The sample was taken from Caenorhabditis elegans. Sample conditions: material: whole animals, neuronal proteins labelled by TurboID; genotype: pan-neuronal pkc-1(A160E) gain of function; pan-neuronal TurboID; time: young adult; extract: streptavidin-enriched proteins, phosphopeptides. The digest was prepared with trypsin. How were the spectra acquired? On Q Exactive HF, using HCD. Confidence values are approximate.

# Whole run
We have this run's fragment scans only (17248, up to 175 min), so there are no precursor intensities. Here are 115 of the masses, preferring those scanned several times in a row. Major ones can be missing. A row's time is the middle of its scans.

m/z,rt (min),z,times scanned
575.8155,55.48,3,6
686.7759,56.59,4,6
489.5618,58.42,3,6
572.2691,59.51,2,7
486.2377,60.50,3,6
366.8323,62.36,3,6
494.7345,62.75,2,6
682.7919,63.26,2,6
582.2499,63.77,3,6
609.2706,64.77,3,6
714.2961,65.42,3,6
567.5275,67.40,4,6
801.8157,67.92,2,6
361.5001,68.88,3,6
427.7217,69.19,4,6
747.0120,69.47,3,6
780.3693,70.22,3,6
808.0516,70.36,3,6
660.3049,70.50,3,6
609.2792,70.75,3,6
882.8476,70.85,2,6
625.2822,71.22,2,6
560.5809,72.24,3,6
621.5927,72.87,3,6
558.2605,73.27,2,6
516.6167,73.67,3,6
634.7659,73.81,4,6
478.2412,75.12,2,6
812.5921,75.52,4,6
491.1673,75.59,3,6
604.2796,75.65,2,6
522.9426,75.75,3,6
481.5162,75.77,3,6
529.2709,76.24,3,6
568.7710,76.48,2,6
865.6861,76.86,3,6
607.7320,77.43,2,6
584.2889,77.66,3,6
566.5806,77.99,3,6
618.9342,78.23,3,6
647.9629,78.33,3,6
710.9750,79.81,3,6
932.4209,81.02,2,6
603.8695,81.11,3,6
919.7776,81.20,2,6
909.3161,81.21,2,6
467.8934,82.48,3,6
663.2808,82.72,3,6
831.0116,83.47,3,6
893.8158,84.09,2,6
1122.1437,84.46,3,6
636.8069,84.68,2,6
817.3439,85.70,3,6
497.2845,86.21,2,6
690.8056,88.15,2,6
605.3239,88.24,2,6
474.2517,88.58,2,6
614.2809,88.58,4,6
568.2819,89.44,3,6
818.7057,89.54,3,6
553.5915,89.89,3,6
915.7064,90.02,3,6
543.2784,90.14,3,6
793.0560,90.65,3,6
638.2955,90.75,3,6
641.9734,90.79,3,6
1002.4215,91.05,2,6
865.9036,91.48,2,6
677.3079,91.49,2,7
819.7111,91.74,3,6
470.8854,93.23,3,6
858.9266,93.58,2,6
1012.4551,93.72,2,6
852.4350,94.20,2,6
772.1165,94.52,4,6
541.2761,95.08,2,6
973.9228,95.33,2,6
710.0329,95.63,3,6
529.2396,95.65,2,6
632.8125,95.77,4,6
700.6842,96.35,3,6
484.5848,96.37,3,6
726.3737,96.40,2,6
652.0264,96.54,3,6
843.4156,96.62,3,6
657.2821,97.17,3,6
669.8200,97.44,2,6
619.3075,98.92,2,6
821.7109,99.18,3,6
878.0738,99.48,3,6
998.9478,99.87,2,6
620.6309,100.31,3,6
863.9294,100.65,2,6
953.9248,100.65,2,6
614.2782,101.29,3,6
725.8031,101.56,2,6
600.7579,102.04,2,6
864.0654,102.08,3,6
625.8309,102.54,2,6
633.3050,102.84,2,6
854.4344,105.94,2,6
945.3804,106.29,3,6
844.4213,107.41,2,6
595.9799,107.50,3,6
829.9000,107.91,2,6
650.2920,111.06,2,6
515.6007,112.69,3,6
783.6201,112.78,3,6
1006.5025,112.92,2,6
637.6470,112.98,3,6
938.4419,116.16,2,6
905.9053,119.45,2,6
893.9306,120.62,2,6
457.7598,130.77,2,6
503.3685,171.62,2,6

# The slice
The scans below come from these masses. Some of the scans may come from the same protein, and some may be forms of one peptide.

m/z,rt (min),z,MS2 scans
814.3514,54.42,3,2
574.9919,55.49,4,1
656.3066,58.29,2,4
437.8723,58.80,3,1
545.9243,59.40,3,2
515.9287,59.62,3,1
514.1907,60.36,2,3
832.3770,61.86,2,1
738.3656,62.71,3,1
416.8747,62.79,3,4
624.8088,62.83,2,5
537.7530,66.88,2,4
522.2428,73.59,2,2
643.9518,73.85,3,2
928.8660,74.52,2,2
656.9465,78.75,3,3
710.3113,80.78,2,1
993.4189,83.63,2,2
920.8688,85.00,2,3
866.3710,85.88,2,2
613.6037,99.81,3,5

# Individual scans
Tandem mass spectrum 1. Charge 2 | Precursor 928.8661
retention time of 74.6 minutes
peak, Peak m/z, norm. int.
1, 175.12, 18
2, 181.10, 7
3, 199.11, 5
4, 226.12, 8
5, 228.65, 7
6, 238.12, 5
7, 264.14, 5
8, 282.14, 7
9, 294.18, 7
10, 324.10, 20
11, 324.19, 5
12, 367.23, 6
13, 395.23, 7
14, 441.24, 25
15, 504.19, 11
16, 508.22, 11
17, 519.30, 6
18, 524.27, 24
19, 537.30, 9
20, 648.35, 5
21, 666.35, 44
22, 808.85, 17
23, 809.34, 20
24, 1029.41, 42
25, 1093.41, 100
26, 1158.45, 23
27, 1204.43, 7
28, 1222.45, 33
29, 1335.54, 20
Peak annotations: 1093.41: y9, 666.35: b7-98, 1029.41: y9-64, 1222.45: y10, 441.24: internal PTLE, 1158.45: y10-64, 1335.54: y11, 809.34: y14-98^2 iso1, 324.10: b3, 175.12: y1, 808.85: y14-98^2, 508.22: y4, 504.19: b5-18, 537.30: b6-98, 226.12: b3-98, 181.10: internal PT-18, 199.11: internal PT
Proposed peptide: AAT[Phospho]PTLEPDEEDAM[Oxidation]DR, 0.90

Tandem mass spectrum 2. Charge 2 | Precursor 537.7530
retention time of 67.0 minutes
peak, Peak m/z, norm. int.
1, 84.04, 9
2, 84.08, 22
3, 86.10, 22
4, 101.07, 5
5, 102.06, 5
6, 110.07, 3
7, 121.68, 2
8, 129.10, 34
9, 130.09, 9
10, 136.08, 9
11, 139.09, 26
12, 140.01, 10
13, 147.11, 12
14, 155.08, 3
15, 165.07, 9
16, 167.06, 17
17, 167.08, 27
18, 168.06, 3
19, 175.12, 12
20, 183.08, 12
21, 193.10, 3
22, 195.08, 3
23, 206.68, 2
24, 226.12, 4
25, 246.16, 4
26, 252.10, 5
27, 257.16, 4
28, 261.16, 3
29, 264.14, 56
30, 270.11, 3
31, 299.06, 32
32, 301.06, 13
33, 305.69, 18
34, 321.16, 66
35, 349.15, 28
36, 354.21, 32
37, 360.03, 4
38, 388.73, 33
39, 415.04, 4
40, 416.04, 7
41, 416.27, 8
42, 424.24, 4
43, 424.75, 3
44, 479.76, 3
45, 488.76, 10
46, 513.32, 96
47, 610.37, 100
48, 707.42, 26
Peak annotations: 610.37: y6, 513.32: y5, 388.73: y8-98^2, 354.21: y7^2, 707.42: y7, 86.10: Imm-L/I, 305.69: y6^2, 183.08: b2-18, 175.12: y1, 488.76: precursor-98^2, 84.04: Imm-E-18, 416.27: y4, 102.06: a1, 246.16: y2, 257.16: y5^2, 424.24: y9-98^2, 270.11: b3-98, 155.08: internal PG
Proposed peptide: EAS[Phospho]PPPGLAR, 0.99

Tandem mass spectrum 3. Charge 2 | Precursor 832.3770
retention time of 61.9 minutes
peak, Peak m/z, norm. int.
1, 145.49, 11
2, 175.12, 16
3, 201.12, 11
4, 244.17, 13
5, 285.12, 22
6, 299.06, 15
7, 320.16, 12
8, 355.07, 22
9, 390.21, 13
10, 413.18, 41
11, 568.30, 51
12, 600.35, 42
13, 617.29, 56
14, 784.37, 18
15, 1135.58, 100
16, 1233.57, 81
Peak annotations: 1135.58: y11-98, 1233.57: y11, 617.29: y11^2, 568.30: y11-98^2, 600.35: y5, 413.18: b5-18, 285.12: b4-18, 175.12: y1, 390.21: y3, 201.12: internal IS
Proposed peptide: GSGTQPGPSQS[Phospho]PISQR, 0.75; else GSGTQPGPS[Phospho]QSPISQR, 0.15
The site of the modification is ambiguous.

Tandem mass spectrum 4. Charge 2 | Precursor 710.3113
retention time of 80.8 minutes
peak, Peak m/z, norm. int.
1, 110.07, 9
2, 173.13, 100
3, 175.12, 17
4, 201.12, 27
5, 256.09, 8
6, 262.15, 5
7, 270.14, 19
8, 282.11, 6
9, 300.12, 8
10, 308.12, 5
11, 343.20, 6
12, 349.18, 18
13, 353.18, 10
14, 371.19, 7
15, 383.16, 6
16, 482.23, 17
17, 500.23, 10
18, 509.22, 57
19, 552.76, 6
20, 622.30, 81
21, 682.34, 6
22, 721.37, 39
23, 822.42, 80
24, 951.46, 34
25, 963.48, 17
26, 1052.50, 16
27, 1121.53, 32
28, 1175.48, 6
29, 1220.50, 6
Peak annotations: 173.13: a2, 622.30: y5, 822.42: y7, 509.22: y4, 721.37: y6, 951.46: y8, 1121.53: y10-98, 201.12: b2, 270.14: b3-98, 349.18: y3, 175.12: y1, 1052.50: y9, 500.23: b5-98, 371.19: b4-98, 262.15: y2
Proposed peptide: SIS[Phospho]TETVIC[Carbamidomethyl]SSR, 0.98

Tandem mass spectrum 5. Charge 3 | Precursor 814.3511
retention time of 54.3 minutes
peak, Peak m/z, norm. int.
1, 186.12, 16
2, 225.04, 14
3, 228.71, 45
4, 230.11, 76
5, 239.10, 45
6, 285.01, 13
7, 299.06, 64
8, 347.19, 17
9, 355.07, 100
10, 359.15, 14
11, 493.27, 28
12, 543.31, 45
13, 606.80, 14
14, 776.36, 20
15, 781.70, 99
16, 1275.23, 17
Peak annotations: 781.70: precursor-98^3, 230.11: b2, 543.31: y5, 493.27: y9^2, 347.19: y3, 186.12: internal GK, 359.15: b3
Proposed peptide: TQEQNKDS[Phospho]DSQN[Deamidated]GKQEPVAEK, 0.50; else TQEQNKDSDS[Phospho]QNGKQEPVAEK at M+1, 0.15; else TQEQNKDS[Phospho]DSQNGKQEPVAEK at M+1, 0.15; else TQEQN[Deamidated]KDS[Phospho]DSQNGKQEPVAEK, 0.05

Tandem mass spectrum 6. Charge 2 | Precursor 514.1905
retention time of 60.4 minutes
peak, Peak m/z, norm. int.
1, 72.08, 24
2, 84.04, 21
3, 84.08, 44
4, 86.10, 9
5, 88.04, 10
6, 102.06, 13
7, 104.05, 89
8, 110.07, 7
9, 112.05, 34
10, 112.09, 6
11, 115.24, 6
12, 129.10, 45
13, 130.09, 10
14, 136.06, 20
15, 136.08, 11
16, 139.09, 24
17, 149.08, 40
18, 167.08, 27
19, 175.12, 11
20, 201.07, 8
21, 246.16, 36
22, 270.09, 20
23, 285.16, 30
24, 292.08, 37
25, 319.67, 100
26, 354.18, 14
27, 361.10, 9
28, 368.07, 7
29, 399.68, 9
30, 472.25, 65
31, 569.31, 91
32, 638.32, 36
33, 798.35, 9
Peak annotations: 319.67: y6-98^2, 569.31: y5, 104.05: Imm-M, 472.25: y4, 292.08: b2, 246.16: y2, 638.32: y6-98, 285.16: y5^2, 84.04: Imm-E-18, 102.06: Imm-E, 175.12: y1, 399.68: y7-98^2, 361.10: b3-98, 798.35: y7-98, 112.09: Imm-R-17
Proposed peptide: MC[Carbamidomethyl]S[Phospho]PPEAR, 0.99

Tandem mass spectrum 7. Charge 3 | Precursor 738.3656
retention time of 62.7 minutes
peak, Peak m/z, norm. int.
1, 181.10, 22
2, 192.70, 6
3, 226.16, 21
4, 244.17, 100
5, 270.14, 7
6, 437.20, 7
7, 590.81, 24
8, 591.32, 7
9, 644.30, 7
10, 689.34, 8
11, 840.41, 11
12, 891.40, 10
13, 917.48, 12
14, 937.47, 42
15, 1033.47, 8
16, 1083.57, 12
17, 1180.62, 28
Peak annotations: 244.17: y2, 1180.62: y11, 590.81: y11^2, 226.16: y2-18, 1083.57: y10, 891.40: b9, 1033.47: b11, 437.20: b9-18^2, 270.14: y5-18^2
Proposed peptide: KS[Phospho]SAPAPTAAAPPATKEPTDPK, 0.25; else KSS[Phospho]APAPTAAAPPATKEPTDPK, 0.20; else KSSAPAPT[Phospho]AAAPPATKEPTDPK, 0.15
The site of the modification is ambiguous.

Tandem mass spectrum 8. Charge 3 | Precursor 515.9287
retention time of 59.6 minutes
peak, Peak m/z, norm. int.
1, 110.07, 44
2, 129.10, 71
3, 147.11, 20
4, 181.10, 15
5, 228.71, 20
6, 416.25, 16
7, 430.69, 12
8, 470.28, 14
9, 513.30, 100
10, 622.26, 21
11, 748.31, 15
Peak annotations: 513.30: y5, 129.10: y1-18, 622.26: b6, 147.11: y1, 416.25: y4
Proposed peptide: KSS[Phospho]APAPTAAAPPATK, 0.55; else KS[Phospho]SAPAPTAAAPPATK, 0.30
The site of the modification is ambiguous.

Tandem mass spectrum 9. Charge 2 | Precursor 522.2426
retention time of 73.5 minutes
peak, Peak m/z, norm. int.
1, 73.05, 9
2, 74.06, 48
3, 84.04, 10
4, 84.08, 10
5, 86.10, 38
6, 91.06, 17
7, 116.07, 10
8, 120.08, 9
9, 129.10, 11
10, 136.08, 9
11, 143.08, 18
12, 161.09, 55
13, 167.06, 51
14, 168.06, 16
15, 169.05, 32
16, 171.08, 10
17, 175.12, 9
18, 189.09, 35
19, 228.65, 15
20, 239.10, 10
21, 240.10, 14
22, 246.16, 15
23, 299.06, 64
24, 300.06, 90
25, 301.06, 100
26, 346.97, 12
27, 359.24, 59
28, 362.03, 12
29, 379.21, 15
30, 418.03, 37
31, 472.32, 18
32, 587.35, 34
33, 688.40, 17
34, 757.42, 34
Peak annotations: 359.24: y3, 161.09: a2, 74.06: a1, 86.10: Imm-L/I, 189.09: b2, 757.42: y7-98, 587.35: y5, 472.32: y4, 688.40: y6, 246.16: y2, 379.21: y7-98^2, 171.08: b2-18, 175.12: y1
Proposed peptide: TSS[Phospho]TDILAR, 0.98

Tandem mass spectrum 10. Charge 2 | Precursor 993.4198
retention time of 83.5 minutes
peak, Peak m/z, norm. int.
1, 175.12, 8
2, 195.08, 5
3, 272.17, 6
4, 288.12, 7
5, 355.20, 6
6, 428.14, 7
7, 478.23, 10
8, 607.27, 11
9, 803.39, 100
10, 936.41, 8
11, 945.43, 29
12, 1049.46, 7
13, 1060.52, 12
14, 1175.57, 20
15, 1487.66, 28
Peak annotations: 803.39: y7, 1487.66: y15-98, 1060.52: y10, 607.27: y5, 478.23: y4, 175.12: y1, 288.12: b3, 355.20: internal GSLP
Proposed peptide: ETGIGS[Phospho]GEDGSLPVESSER, 0.90

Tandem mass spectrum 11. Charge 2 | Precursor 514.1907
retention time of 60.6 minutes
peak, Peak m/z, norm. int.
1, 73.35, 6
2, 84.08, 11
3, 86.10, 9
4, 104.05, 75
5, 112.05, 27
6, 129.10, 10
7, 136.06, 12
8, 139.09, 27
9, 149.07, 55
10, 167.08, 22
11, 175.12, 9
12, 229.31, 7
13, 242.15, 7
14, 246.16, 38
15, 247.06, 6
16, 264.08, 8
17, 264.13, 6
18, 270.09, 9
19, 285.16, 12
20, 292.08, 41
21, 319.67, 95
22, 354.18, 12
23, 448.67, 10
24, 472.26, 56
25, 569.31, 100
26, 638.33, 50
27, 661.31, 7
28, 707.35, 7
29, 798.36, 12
Same precursor as scan 6 and at about the same time. The peaks in common include that scan's b2, y1, y2, y4, y5 and y5^2.
Peak annotations: 569.31: y5, 319.67: y6-98^2, 104.05: Imm-M, 472.26: y4, 638.33: y6-98, 292.08: b2, 246.16: y2, 798.36: y7-98, 285.16: y5^2, 175.12: y1, 264.08: a2
Proposed peptide: MC[Carbamidomethyl]S[Phospho]PPEAR, 0.99

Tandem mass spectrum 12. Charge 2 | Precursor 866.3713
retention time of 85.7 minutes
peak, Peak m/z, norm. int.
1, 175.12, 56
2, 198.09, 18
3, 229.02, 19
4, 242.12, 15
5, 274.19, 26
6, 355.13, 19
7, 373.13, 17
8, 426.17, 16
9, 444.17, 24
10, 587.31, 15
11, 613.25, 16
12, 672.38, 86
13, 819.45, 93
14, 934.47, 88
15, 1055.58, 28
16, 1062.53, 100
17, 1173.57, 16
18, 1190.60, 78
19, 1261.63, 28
Peak annotations: 1062.53: y9, 819.45: y7, 934.47: y8, 672.38: y6, 1190.60: y10, 175.12: y1, 1261.63: y11, 274.19: y2, 444.17: b5-98, 373.13: b4-98, 1173.57: y10-17
Proposed peptide: SDS[Phospho]TAQQDFGNNIVR, 0.55; else S[Phospho]DSTAQQDFGNNIVR, 0.40; else SDST[Phospho]AQQDFGNNIVR, 0.05
The site of the modification is ambiguous.

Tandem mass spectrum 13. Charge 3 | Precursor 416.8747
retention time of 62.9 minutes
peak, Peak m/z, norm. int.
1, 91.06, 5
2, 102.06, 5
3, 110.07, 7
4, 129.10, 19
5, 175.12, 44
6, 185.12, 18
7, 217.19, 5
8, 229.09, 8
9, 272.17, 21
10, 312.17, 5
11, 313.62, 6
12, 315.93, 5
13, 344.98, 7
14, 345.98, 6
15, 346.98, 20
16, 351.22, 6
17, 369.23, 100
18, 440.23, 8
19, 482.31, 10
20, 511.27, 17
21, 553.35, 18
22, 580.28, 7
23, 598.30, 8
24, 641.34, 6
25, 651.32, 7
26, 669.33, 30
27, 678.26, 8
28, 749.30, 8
Peak annotations: 369.23: y3, 175.12: y1, 669.33: b7-98, 272.17: y2, 553.35: y5, 185.12: y3^2, 511.27: b5-98, 482.31: y4, 749.30: b7-18, 678.26: b6-18, 440.23: b4-98, 351.22: y3-18
Proposed peptide: RVDS[Phospho]ASAIPPR, 0.98

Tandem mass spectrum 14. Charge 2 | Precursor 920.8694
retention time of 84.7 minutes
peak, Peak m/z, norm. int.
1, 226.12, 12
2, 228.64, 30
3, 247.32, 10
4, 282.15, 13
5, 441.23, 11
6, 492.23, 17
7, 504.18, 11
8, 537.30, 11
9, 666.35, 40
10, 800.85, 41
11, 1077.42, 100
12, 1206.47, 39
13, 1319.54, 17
Compared with scan 1, this peptide measures about 15.99 Da lighter. Moved by the same mass: scan 1's y4 to 492.23, y9 to 1077.42, y10 to 1206.47, y11 to 1319.54.
Peak annotations: 1077.42: y9, 800.85: y14-98^2, 666.35: b7-98, 1206.47: y10, 492.23: y4, 1319.54: y11, 226.12: b3-98, 537.30: b6-98, 441.23: internal PTLE, 504.18: b5-18
Proposed peptide: AAT[Phospho]PTLEPDEEDAMDR, 0.85

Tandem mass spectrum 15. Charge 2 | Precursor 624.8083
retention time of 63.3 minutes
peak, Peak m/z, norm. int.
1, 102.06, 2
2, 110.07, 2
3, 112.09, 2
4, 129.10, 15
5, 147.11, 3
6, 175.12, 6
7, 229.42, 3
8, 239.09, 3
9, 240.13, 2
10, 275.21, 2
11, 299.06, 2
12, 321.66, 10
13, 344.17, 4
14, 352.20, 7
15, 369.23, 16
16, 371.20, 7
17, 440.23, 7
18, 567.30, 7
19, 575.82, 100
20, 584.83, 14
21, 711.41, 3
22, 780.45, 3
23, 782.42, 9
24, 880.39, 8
Peak annotations: 575.82: precursor-98^2, 369.23: y3, 782.42: b8-98, 880.39: b8, 371.20: b3, 440.23: b4-98, 352.20: y3-17, 175.12: y1, 780.45: y8-98, 711.41: y7, 112.09: Imm-R-17
Proposed peptide: RVDS[Phospho]ASAIPPR, 0.90

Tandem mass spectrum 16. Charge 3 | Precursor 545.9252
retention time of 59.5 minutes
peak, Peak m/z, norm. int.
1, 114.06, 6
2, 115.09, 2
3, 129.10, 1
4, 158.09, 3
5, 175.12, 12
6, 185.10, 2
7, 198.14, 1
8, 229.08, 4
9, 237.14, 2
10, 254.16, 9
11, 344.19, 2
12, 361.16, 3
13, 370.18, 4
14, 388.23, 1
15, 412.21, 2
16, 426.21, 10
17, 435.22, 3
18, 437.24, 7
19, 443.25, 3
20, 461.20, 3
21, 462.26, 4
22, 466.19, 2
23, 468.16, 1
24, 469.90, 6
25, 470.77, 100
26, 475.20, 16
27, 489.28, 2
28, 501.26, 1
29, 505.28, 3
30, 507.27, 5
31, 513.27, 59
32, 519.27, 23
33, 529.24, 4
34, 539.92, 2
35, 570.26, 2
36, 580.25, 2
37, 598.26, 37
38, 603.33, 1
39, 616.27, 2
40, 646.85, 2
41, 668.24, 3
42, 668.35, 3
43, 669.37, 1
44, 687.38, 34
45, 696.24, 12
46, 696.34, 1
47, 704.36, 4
Peak annotations: 470.77: y9^2, 513.27: precursor-98^3, 598.26: b6-98, 687.38: y7, 475.20: b8^2, 175.12: y1, 696.24: b6, 426.21: b8-98^2, 254.16: internal PR, 469.90: y13^3, 114.06: b1, 529.24: b5, 229.08: b2, 462.26: y9-17^2, 158.09: y1-17, 668.24: a6, 505.28: y10-98^2, 539.92: precursor-18^3, 344.19: y7^2, 489.28: y5, 466.19: b8-18^2, 468.16: internal SGRS[Phospho], 669.37: y7-18, 388.23: y4
Proposed peptide: [Acetyl]-ADSGRS[Phospho]PRPTTGGVR, 0.99

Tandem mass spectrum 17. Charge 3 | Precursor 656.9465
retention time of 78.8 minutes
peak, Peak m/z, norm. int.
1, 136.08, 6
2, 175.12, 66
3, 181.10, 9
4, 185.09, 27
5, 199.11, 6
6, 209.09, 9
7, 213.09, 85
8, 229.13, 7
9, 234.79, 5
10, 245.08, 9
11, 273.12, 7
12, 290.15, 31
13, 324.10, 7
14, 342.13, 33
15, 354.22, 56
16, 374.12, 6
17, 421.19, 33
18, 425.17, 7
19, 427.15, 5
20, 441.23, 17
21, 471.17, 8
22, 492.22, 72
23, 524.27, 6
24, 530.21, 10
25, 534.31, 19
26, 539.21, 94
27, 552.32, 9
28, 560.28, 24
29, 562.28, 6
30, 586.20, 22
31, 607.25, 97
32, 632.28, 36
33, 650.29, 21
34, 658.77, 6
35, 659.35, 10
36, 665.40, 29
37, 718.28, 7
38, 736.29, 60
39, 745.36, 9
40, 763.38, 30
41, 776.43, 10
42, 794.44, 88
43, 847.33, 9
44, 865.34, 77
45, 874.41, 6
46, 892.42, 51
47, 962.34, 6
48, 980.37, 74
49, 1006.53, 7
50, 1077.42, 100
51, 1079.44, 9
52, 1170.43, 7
Peak annotations: 1077.42: y9, 607.25: y5, 539.21: y9^2, 794.44: b8-98, 213.09: internal PD, 865.34: y7, 980.37: y8, 492.22: y4, 175.12: y1, 736.29: y6, 354.22: b4-98, 892.42: b8, 632.28: b6-18, 342.13: internal EPD, 421.19: y3, 290.15: y2, 763.38: b7, 665.40: b7-98, 185.09: internal PD-28, 586.20: internal PDEED, 650.29: b6, 441.23: internal PTLE, 530.21: y9-18^2, 181.10: internal PT-18, 245.08: internal DE, 847.33: y7-18, 552.32: b6-98, 745.36: b7-18, 471.17: internal EPDE, 1006.53: b10-98, 273.12: y2-17, 718.28: y6-18, 324.10: internal AAT[Phospho], 374.12: internal DEE, 874.41: b8-18, 199.11: internal PT
Proposed peptide: KAAT[Phospho]PTLEPDEEDAMDR, 0.99

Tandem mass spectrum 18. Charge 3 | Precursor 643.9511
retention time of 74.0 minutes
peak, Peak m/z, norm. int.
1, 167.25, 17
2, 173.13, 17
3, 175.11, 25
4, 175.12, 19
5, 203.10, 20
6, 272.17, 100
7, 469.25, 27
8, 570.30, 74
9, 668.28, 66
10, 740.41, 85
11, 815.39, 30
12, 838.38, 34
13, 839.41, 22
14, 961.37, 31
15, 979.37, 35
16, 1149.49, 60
Peak annotations: 272.17: y2, 740.41: y7-98, 570.30: y5-98, 668.28: y5, 1149.49: b10, 979.37: b8, 838.38: y7, 961.37: b8-18, 815.39: y14-98^2, 469.25: y4-98, 175.11: a2, 203.10: b2, 175.12: y1
Proposed peptide: TTC[Carbamidomethyl]DREESLGLTQS[Phospho]PR, 0.99

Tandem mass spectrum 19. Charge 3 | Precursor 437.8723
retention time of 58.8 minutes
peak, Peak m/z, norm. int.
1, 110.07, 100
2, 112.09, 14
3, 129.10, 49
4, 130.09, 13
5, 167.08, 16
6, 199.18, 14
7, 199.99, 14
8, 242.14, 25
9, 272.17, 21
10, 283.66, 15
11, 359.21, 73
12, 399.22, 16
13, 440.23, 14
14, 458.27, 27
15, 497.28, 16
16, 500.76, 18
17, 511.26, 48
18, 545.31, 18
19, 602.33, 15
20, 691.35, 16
Peak annotations: 359.21: y3, 511.26: b5-98, 458.27: y4, 272.17: y2, 545.31: y5, 602.33: y6, 440.23: b4-98, 112.09: Imm-R-17
Proposed peptide: RVDS[Phospho]ATGSVSPR, 0.98

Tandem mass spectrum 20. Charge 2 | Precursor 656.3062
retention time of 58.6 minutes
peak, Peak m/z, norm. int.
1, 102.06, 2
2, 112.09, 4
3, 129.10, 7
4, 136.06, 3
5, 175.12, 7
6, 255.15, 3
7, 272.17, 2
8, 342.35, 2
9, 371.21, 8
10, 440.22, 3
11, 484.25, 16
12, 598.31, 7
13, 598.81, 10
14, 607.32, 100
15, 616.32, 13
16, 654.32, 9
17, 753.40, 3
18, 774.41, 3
Peak annotations: 607.32: precursor-98^2, 371.21: b3, 175.12: y1, 112.09: Imm-R-17, 440.22: b4-98, 255.15: y2-17, 774.41: y8, 272.17: y2
Proposed peptide: RVDS[Phospho]ATGSVSPR, 0.80; else RVDSATGSVS[Phospho]PR, 0.05
The site of the modification is ambiguous.

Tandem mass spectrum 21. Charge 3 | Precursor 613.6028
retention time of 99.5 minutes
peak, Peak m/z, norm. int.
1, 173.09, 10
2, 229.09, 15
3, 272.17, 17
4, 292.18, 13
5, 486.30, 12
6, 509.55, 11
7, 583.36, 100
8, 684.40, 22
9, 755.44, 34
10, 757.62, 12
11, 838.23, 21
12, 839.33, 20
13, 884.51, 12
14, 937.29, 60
Peak annotations: 583.36: y5, 937.29: b8, 755.44: y7, 684.40: y6, 838.23: b7, 839.33: b8-98, 272.17: y2, 292.18: y5^2, 486.30: y4, 884.51: y8-18, 173.09: internal AT
Proposed peptide: S[Phospho]HSTDDDVFATPTLPR, 0.40; else SHS[Phospho]TDDDVFATPTLPR, 0.30; else SHST[Phospho]DDDVFATPTLPR, 0.20
The site of the modification is ambiguous.

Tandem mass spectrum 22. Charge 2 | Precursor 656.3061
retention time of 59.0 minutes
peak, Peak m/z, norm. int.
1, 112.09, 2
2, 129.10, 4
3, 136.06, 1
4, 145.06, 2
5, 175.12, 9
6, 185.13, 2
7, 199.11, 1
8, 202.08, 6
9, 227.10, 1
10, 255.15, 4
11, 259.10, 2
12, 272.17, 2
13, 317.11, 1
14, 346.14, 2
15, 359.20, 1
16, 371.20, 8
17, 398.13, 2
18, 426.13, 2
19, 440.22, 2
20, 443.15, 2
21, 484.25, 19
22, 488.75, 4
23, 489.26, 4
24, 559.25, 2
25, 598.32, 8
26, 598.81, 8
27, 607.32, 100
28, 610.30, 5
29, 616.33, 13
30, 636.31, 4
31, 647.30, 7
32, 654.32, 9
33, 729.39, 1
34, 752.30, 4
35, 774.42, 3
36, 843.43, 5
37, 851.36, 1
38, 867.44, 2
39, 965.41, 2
Peak annotations: 607.32: precursor-98^2, 175.12: y1, 371.20: b3, 647.30: precursor-18^2, 843.43: y9-98, 255.15: y2-17, 774.42: y8, 272.17: y2, 440.22: b4-98, 112.09: Imm-R-17, 145.06: internal GS, 359.20: y3
Proposed peptide: RVDS[Phospho]ATGSVSPR, 0.85

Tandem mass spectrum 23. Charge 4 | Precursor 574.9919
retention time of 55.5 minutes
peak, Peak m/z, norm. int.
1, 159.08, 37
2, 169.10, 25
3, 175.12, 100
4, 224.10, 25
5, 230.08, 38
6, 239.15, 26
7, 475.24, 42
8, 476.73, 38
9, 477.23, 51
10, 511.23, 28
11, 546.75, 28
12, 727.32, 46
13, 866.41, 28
Peak annotations: 175.12: y1, 727.32: y5, 475.24: y3, 230.08: b2, 476.73: y7^2, 159.08: internal SA, 546.75: y9-98^2, 511.23: y8-98^2
Proposed peptide: DNQKPNDHSAAS[Phospho]PQDHYHR, 0.90

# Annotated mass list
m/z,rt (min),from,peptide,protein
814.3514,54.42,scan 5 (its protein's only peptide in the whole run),TQEQNKDS[Phospho]DSQN[Deamidated]GKQEPVAEK (modification uncertain),pqn-39 (rests on one peptide)
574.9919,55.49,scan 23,DNQKPNDHSAAS[Phospho]PQDHYHR,unc-13
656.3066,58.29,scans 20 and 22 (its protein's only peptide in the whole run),RVDS[Phospho]ATGSVSPR,pnk-1 (rests on one peptide)
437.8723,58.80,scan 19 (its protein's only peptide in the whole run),RVDS[Phospho]ATGSVSPR,pnk-1 (rests on one peptide)
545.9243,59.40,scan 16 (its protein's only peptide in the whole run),[Acetyl]-ADSGRS[Phospho]PRPTTGGVR,sec-61.b (rests on one peptide)
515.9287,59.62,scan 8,KSS[Phospho]APAPTAAAPPATK (site uncertain),ccct-1
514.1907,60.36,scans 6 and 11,MC[Carbamidomethyl]S[Phospho]PPEAR,ccep-97
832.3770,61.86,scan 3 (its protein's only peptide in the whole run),GSGTQPGPSQS[Phospho]PISQR (site uncertain),unc-50 (rests on one peptide)
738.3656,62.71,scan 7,KS[Phospho]SAPAPTAAAPPATKEPTDPK (only a guess),"ccct-1, if the peptide is right"
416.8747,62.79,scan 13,RVDS[Phospho]ASAIPPR,unc-41
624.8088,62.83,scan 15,RVDS[Phospho]ASAIPPR,unc-41
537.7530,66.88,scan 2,EAS[Phospho]PPPGLAR,ntl-4
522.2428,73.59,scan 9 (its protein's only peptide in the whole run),TSS[Phospho]TDILAR,ulp-1 (rests on one peptide)
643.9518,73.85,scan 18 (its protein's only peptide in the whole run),TTC[Carbamidomethyl]DREESLGLTQS[Phospho]PR,C11E4.6 (rests on one peptide)
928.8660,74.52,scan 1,AAT[Phospho]PTLEPDEEDAM[Oxidation]DR,unc-41
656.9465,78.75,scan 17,KAAT[Phospho]PTLEPDEEDAMDR,unc-41
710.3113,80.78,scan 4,SIS[Phospho]TETVIC[Carbamidomethyl]SSR,ccep-97
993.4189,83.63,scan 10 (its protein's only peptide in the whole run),ETGIGS[Phospho]GEDGSLPVESSER,ida-1 (rests on one peptide)
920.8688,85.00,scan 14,AAT[Phospho]PTLEPDEEDAMDR,unc-41
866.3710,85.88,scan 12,SDS[Phospho]TAQQDFGNNIVR (site uncertain),unc-13
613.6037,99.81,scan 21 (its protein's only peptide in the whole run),S[Phospho]HSTDDDVFATPTLPR (site uncertain),dcaf-1 (rests on one peptide)

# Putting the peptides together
- Scans 1, 13, 14, 15 and 17: 3 peptides of Putative stoned B-like protein (unc-41, P90761). These scans cover residues 857-873 and 911-921 of its 1693 residues.
- Scans 4, 6 and 11: 2 peptides of Dynein axonemal light chain 1 (ccep-97, O16366). These scans cover residues 393-400 and 428-439 of its 630 residues.
- Scans 12 and 23: 2 peptides of Phorbol ester/diacylglycerol-binding protein unc-13 (unc-13, P27715). These scans cover residues 544-577 of its 2155 residues.